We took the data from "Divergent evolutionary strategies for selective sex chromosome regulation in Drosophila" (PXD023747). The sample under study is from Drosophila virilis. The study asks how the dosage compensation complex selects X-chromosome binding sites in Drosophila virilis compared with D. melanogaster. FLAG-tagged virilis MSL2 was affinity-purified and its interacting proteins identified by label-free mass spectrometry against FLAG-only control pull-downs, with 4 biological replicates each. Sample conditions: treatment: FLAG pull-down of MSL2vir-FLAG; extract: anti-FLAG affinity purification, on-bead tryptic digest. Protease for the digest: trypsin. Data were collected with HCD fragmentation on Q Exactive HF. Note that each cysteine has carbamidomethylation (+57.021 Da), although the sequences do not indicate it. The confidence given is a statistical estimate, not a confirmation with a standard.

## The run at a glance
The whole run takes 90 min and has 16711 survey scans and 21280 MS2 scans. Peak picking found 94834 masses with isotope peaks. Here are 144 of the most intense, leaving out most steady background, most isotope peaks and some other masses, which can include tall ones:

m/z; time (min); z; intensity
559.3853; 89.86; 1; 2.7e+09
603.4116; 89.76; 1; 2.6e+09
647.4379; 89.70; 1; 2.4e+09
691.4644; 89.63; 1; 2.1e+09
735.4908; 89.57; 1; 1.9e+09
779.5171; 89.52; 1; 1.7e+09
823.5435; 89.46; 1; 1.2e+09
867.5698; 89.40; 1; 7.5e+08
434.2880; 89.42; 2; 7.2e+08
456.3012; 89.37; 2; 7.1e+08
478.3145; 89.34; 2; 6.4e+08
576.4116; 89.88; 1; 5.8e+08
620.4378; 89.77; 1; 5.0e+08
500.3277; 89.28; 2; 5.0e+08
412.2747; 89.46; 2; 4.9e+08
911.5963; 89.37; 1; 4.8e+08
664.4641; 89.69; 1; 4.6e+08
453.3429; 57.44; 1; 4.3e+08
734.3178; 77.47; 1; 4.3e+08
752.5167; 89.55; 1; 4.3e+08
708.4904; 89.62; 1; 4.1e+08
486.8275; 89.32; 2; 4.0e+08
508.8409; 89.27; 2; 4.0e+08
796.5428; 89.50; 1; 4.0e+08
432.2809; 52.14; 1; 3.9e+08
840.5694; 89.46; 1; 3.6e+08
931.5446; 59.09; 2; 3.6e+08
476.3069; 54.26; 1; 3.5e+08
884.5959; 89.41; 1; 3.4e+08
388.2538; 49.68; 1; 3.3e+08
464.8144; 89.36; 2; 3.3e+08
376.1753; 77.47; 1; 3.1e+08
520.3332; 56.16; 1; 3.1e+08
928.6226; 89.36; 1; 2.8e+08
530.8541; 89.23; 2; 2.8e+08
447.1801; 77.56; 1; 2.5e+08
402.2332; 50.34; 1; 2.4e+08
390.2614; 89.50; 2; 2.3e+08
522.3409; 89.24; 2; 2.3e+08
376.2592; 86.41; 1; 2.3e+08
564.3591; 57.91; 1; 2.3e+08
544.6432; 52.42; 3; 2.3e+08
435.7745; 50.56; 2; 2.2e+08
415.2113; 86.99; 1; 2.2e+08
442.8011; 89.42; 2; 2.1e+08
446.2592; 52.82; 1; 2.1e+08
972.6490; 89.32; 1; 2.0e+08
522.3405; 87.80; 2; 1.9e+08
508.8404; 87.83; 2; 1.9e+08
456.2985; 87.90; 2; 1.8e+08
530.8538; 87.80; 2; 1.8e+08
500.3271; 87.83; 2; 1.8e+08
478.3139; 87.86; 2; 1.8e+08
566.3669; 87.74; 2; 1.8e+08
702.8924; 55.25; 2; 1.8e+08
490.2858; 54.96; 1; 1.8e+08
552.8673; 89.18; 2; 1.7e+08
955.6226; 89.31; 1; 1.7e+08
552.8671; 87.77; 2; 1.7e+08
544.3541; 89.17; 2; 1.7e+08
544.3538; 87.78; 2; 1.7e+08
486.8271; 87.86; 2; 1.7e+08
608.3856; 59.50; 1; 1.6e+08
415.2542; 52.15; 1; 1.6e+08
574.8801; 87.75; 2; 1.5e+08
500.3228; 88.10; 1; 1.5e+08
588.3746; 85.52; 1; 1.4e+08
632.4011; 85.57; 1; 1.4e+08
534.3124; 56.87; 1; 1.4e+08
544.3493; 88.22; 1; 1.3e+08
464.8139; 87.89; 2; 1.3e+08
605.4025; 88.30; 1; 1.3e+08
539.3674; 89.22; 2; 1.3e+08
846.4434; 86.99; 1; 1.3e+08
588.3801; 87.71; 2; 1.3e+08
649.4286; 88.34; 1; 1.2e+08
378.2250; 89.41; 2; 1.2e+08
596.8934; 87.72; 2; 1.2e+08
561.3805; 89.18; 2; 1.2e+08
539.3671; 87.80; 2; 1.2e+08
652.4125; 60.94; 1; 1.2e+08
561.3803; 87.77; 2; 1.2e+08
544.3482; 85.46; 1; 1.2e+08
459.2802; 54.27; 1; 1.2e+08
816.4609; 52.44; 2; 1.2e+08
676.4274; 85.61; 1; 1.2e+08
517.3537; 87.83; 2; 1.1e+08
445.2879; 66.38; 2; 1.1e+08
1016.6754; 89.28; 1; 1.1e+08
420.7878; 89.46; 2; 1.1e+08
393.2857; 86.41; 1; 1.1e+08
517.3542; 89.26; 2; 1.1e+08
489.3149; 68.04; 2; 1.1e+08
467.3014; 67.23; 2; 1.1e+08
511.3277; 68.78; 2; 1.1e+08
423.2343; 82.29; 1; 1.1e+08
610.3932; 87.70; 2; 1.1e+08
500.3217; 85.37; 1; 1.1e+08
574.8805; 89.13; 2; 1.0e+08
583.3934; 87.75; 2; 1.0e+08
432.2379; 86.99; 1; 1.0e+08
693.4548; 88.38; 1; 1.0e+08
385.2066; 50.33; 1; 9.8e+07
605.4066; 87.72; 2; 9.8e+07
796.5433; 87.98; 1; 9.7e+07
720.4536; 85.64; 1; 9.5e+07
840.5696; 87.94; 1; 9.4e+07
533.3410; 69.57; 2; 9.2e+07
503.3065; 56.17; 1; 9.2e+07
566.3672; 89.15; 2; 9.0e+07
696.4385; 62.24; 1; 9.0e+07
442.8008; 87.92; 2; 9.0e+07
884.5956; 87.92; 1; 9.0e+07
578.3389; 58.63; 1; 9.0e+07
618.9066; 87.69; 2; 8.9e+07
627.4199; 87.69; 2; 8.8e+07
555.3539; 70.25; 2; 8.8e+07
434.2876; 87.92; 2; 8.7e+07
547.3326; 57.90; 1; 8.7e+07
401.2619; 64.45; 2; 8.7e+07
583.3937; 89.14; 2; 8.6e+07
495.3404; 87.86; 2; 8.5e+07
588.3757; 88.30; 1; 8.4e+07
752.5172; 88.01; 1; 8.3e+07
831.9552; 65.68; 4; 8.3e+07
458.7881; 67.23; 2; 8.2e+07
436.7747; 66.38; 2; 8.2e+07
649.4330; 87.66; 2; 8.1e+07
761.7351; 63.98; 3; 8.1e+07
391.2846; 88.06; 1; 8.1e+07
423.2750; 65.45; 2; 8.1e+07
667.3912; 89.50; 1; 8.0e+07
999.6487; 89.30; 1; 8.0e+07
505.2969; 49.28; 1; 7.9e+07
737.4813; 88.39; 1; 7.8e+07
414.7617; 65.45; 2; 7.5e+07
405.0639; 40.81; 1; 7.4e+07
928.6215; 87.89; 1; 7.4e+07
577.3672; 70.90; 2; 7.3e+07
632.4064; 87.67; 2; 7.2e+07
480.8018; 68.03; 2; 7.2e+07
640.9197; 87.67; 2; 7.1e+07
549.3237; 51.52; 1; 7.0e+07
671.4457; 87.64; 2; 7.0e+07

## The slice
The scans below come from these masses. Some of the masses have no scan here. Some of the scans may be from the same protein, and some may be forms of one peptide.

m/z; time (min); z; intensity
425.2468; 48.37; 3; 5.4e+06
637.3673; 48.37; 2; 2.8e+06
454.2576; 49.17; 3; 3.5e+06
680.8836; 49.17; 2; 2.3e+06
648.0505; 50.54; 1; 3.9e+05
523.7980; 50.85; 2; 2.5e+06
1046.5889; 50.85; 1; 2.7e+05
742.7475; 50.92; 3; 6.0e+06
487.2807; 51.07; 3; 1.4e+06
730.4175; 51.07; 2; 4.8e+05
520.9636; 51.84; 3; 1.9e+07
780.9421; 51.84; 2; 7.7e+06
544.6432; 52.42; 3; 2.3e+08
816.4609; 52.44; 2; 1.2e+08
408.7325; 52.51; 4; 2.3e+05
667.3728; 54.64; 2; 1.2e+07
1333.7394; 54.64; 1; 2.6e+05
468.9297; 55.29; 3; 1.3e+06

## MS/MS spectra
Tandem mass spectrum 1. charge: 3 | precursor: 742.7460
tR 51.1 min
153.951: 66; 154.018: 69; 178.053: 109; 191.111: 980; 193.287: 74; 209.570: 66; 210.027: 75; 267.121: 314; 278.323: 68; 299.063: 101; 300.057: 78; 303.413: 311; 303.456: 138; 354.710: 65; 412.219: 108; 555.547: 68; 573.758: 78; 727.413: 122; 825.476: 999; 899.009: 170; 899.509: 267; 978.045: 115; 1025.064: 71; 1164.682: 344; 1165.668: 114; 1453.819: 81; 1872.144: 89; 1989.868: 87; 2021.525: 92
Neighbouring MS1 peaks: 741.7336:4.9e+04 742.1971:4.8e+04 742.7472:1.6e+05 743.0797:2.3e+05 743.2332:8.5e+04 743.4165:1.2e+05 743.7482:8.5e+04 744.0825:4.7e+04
Top candidate: ATVSAFPVTSTPVKARGPPASGK [60%]; alternatively anything else [40%]
Source protein: Msl-2, isoform A (Dvir\msl-2, B4LSG7), if the peptide is right
Peak identities:
- 412.219: b5-H2O
- 727.413: y15++
- 825.476: y17++
- 899.009: y18++
- 899.509: y18++ isotope
- 978.045: y20++
- 1164.682: y12
- 1453.819: y15

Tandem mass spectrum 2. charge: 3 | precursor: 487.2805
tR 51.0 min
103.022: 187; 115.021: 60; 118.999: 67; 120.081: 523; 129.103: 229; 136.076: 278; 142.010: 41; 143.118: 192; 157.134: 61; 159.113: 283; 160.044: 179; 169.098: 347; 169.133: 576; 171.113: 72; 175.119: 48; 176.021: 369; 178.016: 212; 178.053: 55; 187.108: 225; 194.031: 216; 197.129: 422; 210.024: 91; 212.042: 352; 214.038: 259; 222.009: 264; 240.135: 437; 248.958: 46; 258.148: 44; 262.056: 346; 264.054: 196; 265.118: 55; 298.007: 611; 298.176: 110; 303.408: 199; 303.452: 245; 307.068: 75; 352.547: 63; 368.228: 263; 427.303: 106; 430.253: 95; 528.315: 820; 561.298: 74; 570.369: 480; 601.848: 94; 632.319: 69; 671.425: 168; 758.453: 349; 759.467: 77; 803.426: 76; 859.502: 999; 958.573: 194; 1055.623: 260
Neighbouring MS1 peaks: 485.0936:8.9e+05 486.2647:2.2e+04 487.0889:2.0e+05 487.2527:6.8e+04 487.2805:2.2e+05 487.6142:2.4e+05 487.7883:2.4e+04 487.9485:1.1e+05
Top candidate: VSAFPVTSTPVKAR [99%]
Source protein: Msl-2, isoform A (Dvir\msl-2, B4LSG7)
Peak identities:
- 120.081: immonium F
- 159.113: a2
- 169.098: b2-H2O
- 169.133: int PV-CO
- 175.119: y1
- 187.108: b2
- 197.129: int PV
- 240.135: b3-H2O
- 258.148: b3
- 298.176: int PVT
- 430.253: y8++
- 528.315: y10++
- 570.369: y5
- 601.848: y11++
- 671.425: y6
- 758.453: y7
- 859.502: y8
- 958.573: y9
- 1055.623: y10

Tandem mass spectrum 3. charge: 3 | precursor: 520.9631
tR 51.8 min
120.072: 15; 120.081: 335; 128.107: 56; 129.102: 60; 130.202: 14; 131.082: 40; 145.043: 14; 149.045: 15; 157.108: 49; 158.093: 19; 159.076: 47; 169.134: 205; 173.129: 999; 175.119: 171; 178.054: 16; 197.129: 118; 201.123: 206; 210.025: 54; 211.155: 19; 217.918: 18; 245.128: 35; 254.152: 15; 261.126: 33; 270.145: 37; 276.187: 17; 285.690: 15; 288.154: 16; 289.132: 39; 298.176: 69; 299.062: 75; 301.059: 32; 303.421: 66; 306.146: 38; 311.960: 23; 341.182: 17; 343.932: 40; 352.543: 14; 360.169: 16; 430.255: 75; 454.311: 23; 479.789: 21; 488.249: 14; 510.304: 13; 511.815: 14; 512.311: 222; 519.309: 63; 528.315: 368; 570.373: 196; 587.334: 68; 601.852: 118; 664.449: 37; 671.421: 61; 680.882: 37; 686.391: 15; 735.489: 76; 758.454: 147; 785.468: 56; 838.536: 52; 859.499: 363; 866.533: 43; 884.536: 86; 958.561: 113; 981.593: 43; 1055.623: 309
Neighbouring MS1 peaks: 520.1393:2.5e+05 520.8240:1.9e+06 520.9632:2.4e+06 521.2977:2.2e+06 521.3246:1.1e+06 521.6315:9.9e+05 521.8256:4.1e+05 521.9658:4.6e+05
Compared with scan 2, this peptide measures about 101.05 Da heavier. Recurring here: scan 2's y6, y7, y8, y8++, y9, y10, y10++ and y11++. Moved by the same mass: that scan's b2 to 288.154 (b3 here).
Top candidate: TVSAFPVTSTPVKAR [99%]
Source protein: Msl-2, isoform A (Dvir\msl-2, B4LSG7)
Peak identities:
- 120.081: immonium F
- 131.082: int SA-CO
- 157.108: y1-H2O
- 158.093: y1-NH3
- 159.076: int SA
- 169.134: int PV-CO
- 173.129: a2
- 175.119: y1
- 197.129: int PV
- 201.123: b2
- 245.128: int FP
- 270.145: b3-H2O
- 285.690: y5++
- 288.154: b3
- 298.176: int PVT
- 306.146: int SAF
- 341.182: b4-H2O
- 430.255: y8++
- 479.789: y9++
- 488.249: b5-H2O
- 519.309: y10-H2O++
- 528.315: y10++
- 570.373: y5
- 601.852: y11++
- 671.421: y6
- 680.882: y13++
- 758.454: y7
- 859.499: y8
- 958.561: y9
- 1055.623: y10

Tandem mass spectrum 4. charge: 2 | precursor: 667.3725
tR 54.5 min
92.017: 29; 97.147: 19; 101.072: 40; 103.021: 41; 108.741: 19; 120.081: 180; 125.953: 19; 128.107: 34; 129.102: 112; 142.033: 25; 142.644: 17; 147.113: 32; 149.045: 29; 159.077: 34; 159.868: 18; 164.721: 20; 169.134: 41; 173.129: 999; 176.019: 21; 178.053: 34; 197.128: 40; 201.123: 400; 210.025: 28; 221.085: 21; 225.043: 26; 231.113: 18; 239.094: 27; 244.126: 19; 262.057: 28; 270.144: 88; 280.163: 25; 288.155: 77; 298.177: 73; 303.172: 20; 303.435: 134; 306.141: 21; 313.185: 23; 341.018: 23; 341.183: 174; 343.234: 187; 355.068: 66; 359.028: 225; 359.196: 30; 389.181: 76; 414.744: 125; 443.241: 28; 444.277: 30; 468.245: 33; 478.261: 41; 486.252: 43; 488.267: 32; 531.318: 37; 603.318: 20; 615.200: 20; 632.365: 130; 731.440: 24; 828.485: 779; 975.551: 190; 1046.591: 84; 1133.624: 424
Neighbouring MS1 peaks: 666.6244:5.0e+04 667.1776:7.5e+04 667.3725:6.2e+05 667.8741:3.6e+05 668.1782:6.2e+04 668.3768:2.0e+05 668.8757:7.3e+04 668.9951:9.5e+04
Relative to scan 3, the neutral mass is about 227.14 Da lighter. Shared peaks include that scan's b2 and b3. Shifted by that mass: that scan's y5 to 343.234 (y3 here), y6 to 444.277 (y4 here), y7 to 531.318 (y5 here), y8 to 632.365 (y6 here), y9 to 731.440 (y7 here).
Top candidate: TVSAFPVTSTPVK [99%]
Source protein: Msl-2, isoform A (Dvir\msl-2, B4LSG7)
Peak identities:
- 120.081: immonium F
- 129.102: y1-H2O
- 147.113: y1
- 159.077: int SA
- 169.134: int PV-CO
- 173.129: a2
- 197.128: int PV
- 201.123: b2
- 270.144: b3-H2O
- 288.155: b3
- 298.177: int PVT
- 341.183: b4-H2O
- 343.234: y3
- 359.196: b4
- 414.744: y8++
- 444.277: y4
- 531.318: y5
- 603.318: b6
- 632.365: y6
- 731.440: y7
- 828.485: y8
- 975.551: y9
- 1046.591: y10
- 1133.624: y11

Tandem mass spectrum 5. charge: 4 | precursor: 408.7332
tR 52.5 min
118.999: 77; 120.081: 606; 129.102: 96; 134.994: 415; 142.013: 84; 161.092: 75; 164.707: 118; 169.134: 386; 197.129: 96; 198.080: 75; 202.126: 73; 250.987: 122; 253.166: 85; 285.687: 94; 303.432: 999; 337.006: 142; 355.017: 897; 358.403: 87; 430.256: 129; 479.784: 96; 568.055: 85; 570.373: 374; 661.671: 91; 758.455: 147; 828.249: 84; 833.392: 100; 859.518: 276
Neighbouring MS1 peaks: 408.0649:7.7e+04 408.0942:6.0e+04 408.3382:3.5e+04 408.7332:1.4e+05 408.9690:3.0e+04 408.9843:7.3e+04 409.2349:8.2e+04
Against scan 3, the neutral mass is about 71.04 Da heavier. The peaks in common include that scan's y5, y5++, y7, y8++ and y9++.
Top candidate: ATVSAFPVTSTPVKAR [90%]
Source protein: Msl-2, isoform A (Dvir\msl-2, B4LSG7)
Peak identities:
- 120.081: immonium F
- 285.687: y5++
- 430.256: y8++
- 479.784: y9++
- 570.373: y5
- 758.455: y7

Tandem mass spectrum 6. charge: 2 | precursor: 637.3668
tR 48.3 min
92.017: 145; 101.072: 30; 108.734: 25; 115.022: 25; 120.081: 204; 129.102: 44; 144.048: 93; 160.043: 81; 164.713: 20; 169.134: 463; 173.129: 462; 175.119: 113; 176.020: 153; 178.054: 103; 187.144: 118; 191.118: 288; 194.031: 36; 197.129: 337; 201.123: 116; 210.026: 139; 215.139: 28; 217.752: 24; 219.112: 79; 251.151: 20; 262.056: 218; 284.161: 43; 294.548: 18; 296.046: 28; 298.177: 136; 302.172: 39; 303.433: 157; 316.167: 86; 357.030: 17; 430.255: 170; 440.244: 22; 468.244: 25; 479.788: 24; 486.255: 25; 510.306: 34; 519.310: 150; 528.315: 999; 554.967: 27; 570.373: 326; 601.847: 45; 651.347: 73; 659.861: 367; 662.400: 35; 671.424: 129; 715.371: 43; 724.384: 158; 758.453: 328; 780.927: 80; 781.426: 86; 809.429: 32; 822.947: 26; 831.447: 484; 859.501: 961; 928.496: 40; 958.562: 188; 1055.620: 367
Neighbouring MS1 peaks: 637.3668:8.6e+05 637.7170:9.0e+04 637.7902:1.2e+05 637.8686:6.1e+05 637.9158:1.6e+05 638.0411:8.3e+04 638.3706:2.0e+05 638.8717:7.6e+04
Against scan 2, this peptide measures about 186.10 Da lighter. The peaks in common include that scan's y6, y7, y8, y8++, y9, y10, y10++ and y11++.
Top candidate: AFPVTSTPVKAR [99%]
Source protein: Msl-2, isoform A (Dvir\msl-2, B4LSG7)
Peak identities:
- 120.081: immonium F
- 169.134: int PV-CO
- 173.129: int VT-CO
- 175.119: y1
- 191.118: a2
- 197.129: int PV
- 201.123: int VT
- 219.112: b2
- 298.177: int PVT
- 316.167: b3
- 430.255: y8++
- 479.788: y9++
- 486.255: int PVTST
- 519.310: y10-H2O++
- 528.315: y10++
- 570.373: y5
- 601.847: y11++
- 671.424: y6
- 758.453: y7
- 859.501: y8
- 958.562: y9
- 1055.620: y10

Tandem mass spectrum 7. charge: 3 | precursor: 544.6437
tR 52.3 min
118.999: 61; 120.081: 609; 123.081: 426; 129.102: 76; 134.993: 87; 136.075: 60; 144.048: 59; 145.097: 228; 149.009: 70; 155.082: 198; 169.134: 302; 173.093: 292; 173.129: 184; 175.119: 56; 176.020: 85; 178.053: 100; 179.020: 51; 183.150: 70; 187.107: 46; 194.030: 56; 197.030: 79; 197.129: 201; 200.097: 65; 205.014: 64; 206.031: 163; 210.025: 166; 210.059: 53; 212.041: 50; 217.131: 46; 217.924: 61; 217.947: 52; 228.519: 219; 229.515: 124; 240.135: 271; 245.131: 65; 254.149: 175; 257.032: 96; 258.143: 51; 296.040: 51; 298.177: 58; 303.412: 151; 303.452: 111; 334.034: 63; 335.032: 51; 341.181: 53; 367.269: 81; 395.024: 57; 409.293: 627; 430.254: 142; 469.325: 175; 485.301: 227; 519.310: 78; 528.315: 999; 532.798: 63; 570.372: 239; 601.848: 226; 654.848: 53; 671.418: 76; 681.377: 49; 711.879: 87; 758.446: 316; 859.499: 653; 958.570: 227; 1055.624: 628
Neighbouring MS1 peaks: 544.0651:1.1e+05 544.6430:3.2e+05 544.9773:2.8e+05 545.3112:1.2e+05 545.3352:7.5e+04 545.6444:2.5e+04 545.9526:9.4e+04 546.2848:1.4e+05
The same neutral mass as scan 5, at another charge and at about the same time. Shared peaks include that scan's y5, y7 and y8++.
Top candidate: ATVSAFPVTSTPVKAR [99%]
Source protein: Msl-2, isoform A (Dvir\msl-2, B4LSG7)
Peak identities:
- 120.081: immonium F
- 145.097: a2
- 155.082: b2-H2O
- 169.134: int PV-CO
- 173.093: b2
- 175.119: y1
- 187.107: int VS
- 197.129: int PV
- 240.135: int VSA-H2O
- 254.149: b3-H2O
- 258.143: int VSA
- 298.177: int PVT
- 341.181: b4-H2O
- 430.254: y8++
- 519.310: y10-H2O++
- 528.315: y10++
- 570.372: y5
- 601.848: y11++
- 671.418: y6
- 758.446: y7
- 859.499: y8
- 958.570: y9
- 1055.624: y10

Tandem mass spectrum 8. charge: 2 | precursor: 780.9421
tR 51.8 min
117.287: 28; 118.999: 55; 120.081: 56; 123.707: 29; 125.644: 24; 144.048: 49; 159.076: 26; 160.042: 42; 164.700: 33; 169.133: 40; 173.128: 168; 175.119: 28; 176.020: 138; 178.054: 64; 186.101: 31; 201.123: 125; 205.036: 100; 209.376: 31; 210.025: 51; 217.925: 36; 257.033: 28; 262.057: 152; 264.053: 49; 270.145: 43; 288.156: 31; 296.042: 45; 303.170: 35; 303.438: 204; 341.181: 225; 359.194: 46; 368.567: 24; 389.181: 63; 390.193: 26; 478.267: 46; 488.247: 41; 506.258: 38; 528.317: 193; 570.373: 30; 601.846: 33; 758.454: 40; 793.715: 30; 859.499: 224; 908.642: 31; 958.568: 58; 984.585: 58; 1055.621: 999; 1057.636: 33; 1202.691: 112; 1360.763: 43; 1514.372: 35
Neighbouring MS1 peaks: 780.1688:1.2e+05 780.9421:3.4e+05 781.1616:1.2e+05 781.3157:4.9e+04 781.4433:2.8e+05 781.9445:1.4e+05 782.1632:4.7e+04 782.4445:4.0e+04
The same neutral mass as scan 3, at another charge and at about the same time. Recurring here: that scan's y1, y5, y7, y8, y9, y10, y10++ and y11++.
Top candidate: TVSAFPVTSTPVKAR [99%]
Source protein: Msl-2, isoform A (Dvir\msl-2, B4LSG7)
Peak identities:
- 120.081: immonium F
- 159.076: int SA
- 173.128: a2
- 175.119: y1
- 201.123: b2
- 270.145: b3-H2O
- 288.156: b3
- 341.181: b4-H2O
- 359.194: b4
- 478.267: a5
- 488.247: b5-H2O
- 506.258: b5
- 528.317: y10++
- 570.373: y5
- 601.846: y11++
- 758.454: y7
- 859.499: y8
- 958.568: y9
- 1055.621: y10
- 1202.691: y11
- 1360.763: y13

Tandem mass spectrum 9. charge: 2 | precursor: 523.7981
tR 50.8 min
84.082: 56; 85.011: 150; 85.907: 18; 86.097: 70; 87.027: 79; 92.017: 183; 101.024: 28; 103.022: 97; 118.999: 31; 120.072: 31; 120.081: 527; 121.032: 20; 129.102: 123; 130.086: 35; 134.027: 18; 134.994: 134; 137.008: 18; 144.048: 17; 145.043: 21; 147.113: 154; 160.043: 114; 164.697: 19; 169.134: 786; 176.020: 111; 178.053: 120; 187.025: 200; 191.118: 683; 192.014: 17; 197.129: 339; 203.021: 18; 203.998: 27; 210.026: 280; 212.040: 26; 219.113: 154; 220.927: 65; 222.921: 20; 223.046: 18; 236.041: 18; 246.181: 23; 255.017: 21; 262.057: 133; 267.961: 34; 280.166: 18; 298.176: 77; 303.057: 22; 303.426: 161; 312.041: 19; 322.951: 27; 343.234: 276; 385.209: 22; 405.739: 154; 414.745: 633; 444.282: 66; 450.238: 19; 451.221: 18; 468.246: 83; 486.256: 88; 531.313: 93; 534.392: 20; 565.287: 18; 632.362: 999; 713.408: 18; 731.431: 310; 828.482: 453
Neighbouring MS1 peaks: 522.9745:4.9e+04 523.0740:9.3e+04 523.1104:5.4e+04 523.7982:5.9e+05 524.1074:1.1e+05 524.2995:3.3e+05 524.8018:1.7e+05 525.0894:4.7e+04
Against scan 6, the neutral mass is about 227.14 Da lighter. The peaks in common include scan 6's b2. Shifted by that mass: scan 6's y5 to 343.234 (y3 here), y6 to 444.282 (y4 here), y7 to 531.313 (y5 here), y8 to 632.362 (y6 here), y9 to 731.431 (y7 here).
Top candidate: AFPVTSTPVK [99%]
Source protein: Msl-2, isoform A (Dvir\msl-2, B4LSG7)
Peak identities:
- 84.082: immonium K-NH3
- 120.081: immonium F
- 129.102: y1-H2O
- 130.086: y1-NH3
- 147.113: y1
- 169.134: int PV-CO
- 191.118: a2
- 197.129: int PV
- 219.113: b2
- 246.181: y2
- 280.166: int PVT-H2O
- 298.176: int PVT
- 343.234: y3
- 385.209: int PVTS
- 405.739: y8-H2O++
- 414.745: y8++
- 444.282: y4
- 486.256: int PVTST
- 531.313: y5
- 632.362: y6
- 731.431: y7
- 828.482: y8

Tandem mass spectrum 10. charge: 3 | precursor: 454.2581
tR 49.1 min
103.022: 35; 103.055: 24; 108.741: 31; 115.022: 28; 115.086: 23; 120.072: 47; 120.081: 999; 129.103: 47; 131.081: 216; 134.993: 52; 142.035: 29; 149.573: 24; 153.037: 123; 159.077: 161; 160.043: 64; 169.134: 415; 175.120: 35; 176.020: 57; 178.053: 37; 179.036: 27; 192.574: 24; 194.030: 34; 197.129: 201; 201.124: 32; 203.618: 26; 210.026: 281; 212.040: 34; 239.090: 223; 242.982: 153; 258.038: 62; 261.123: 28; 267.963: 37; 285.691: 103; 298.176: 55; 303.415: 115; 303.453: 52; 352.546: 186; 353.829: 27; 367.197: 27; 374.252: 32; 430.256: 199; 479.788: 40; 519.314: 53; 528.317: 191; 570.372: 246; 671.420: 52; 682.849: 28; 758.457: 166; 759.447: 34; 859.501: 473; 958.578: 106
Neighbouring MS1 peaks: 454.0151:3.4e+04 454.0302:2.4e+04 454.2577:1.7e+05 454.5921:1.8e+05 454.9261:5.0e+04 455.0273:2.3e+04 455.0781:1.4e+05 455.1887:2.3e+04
Compared with scan 6, this peptide measures about 87.03 Da heavier. The peaks in common include scan 6's y5, y6, y7, y8, y8++, y9, y9++ and y10++.
Top candidate: SAFPVTSTPVKAR [99%]
Source protein: Msl-2, isoform A (Dvir\msl-2, B4LSG7)
Peak identities:
- 120.081: immonium F
- 131.081: a2
- 159.077: b2
- 169.134: int PV-CO
- 175.120: y1
- 197.129: int PV
- 201.124: int VT
- 285.691: y5++
- 298.176: int PVT
- 352.546: y10+++
- 374.252: y3
- 430.256: y8++
- 479.788: y9++
- 519.314: y10-H2O++
- 528.317: y10++
- 570.372: y5
- 671.420: y6
- 758.457: y7
- 859.501: y8
- 958.578: y9

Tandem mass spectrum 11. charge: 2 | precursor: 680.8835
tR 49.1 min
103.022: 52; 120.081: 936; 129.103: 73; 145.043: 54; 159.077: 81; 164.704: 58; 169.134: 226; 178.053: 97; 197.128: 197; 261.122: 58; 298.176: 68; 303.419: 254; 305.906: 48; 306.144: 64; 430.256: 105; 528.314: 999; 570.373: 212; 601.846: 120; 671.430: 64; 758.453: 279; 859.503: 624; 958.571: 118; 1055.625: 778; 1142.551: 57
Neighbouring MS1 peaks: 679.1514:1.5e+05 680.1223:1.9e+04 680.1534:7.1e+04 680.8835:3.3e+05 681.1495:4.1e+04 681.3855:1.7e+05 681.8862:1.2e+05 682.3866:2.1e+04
Same neutral mass as scan 10, at another charge and at about the same time. Recurring here: that scan's b2, y5, y6, y7, y8, y8++, y9 and y10++.
Top candidate: SAFPVTSTPVKAR [99%]
Source protein: Msl-2, isoform A (Dvir\msl-2, B4LSG7)
Peak identities:
- 120.081: immonium F
- 159.077: b2
- 169.134: int PV-CO
- 197.128: int PV
- 298.176: int PVT
- 306.144: b3
- 430.256: y8++
- 528.314: y10++
- 570.373: y5
- 601.846: y11++
- 671.430: y6
- 758.453: y7
- 859.503: y8
- 958.571: y9
- 1055.625: y10

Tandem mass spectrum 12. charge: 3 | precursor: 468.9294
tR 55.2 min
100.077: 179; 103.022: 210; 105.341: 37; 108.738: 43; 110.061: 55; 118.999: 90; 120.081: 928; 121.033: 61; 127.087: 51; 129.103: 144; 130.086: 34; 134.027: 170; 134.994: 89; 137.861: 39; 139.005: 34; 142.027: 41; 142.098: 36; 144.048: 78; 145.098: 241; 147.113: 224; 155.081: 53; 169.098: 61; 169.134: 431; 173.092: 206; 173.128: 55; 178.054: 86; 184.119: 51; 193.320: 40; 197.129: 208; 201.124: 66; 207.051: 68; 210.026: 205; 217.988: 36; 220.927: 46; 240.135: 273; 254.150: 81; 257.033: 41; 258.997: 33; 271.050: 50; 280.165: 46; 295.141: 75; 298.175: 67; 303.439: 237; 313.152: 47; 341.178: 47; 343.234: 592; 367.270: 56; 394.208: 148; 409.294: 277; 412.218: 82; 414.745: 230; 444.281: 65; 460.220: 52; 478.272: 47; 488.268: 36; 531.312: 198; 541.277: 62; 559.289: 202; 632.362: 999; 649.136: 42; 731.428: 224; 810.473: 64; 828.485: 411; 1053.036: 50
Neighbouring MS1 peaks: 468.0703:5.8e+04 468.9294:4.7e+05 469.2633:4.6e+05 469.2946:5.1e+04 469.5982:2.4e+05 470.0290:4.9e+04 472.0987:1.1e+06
Compared with scan 4, the neutral mass is about 71.04 Da heavier. The peaks in common include that scan's y1, y3, y4, y5, y6, y7, y8 and y8++.
Top candidate: ATVSAFPVTSTPVK [99%]
Source protein: Msl-2, isoform A (Dvir\msl-2, B4LSG7)
Peak identities:
- 120.081: immonium F
- 129.103: y1-H2O
- 130.086: y1-NH3
- 145.098: a2
- 147.113: y1
- 155.081: b2-H2O
- 169.134: int PV-CO
- 173.092: b2
- 173.128: int TV-CO
- 197.129: int PV
- 201.124: int TV
- 254.150: b3-H2O
- 280.165: int PVT-H2O
- 298.175: int PVT
- 341.178: b4-H2O
- 343.234: y3
- 412.218: b5-H2O
- 414.745: y8++
- 444.281: y4
- 531.312: y5
- 559.289: b6-H2O
- 632.362: y6
- 731.428: y7
- 810.473: y8-H2O
- 828.485: y8

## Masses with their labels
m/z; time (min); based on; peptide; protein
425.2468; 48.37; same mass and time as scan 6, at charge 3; AFPVTSTPVKAR; Dvir\msl-2
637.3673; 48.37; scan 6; AFPVTSTPVKAR; Dvir\msl-2
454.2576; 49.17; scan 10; SAFPVTSTPVKAR; Dvir\msl-2
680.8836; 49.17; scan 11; SAFPVTSTPVKAR; Dvir\msl-2
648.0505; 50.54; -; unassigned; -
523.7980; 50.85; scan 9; AFPVTSTPVK; Dvir\msl-2
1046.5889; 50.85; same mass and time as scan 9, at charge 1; AFPVTSTPVK; Dvir\msl-2
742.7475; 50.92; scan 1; ATVSAFPVTSTPVKARGPPASGK (uncertain); Dvir\msl-2, if the peptide is right
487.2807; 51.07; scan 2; VSAFPVTSTPVKAR; Dvir\msl-2
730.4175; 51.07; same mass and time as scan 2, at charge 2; VSAFPVTSTPVKAR; Dvir\msl-2
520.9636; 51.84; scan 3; TVSAFPVTSTPVKAR; Dvir\msl-2
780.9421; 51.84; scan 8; TVSAFPVTSTPVKAR; Dvir\msl-2
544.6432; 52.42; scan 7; ATVSAFPVTSTPVKAR; Dvir\msl-2
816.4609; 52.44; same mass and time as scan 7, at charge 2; ATVSAFPVTSTPVKAR; Dvir\msl-2
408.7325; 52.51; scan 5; ATVSAFPVTSTPVKAR; Dvir\msl-2
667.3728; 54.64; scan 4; TVSAFPVTSTPVK; Dvir\msl-2
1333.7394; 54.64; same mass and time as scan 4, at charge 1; TVSAFPVTSTPVK; Dvir\msl-2
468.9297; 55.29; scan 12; ATVSAFPVTSTPVK; Dvir\msl-2

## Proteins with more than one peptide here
- Scans 2, 3, 4, 5, 6, 7, 8, 9, 10, 11 and 12: 8 peptides of Msl-2, isoform A (Dvir\msl-2, B4LSG7). These scans cover residues 486-501 of its 812 residues. Scan 1 may belong here too.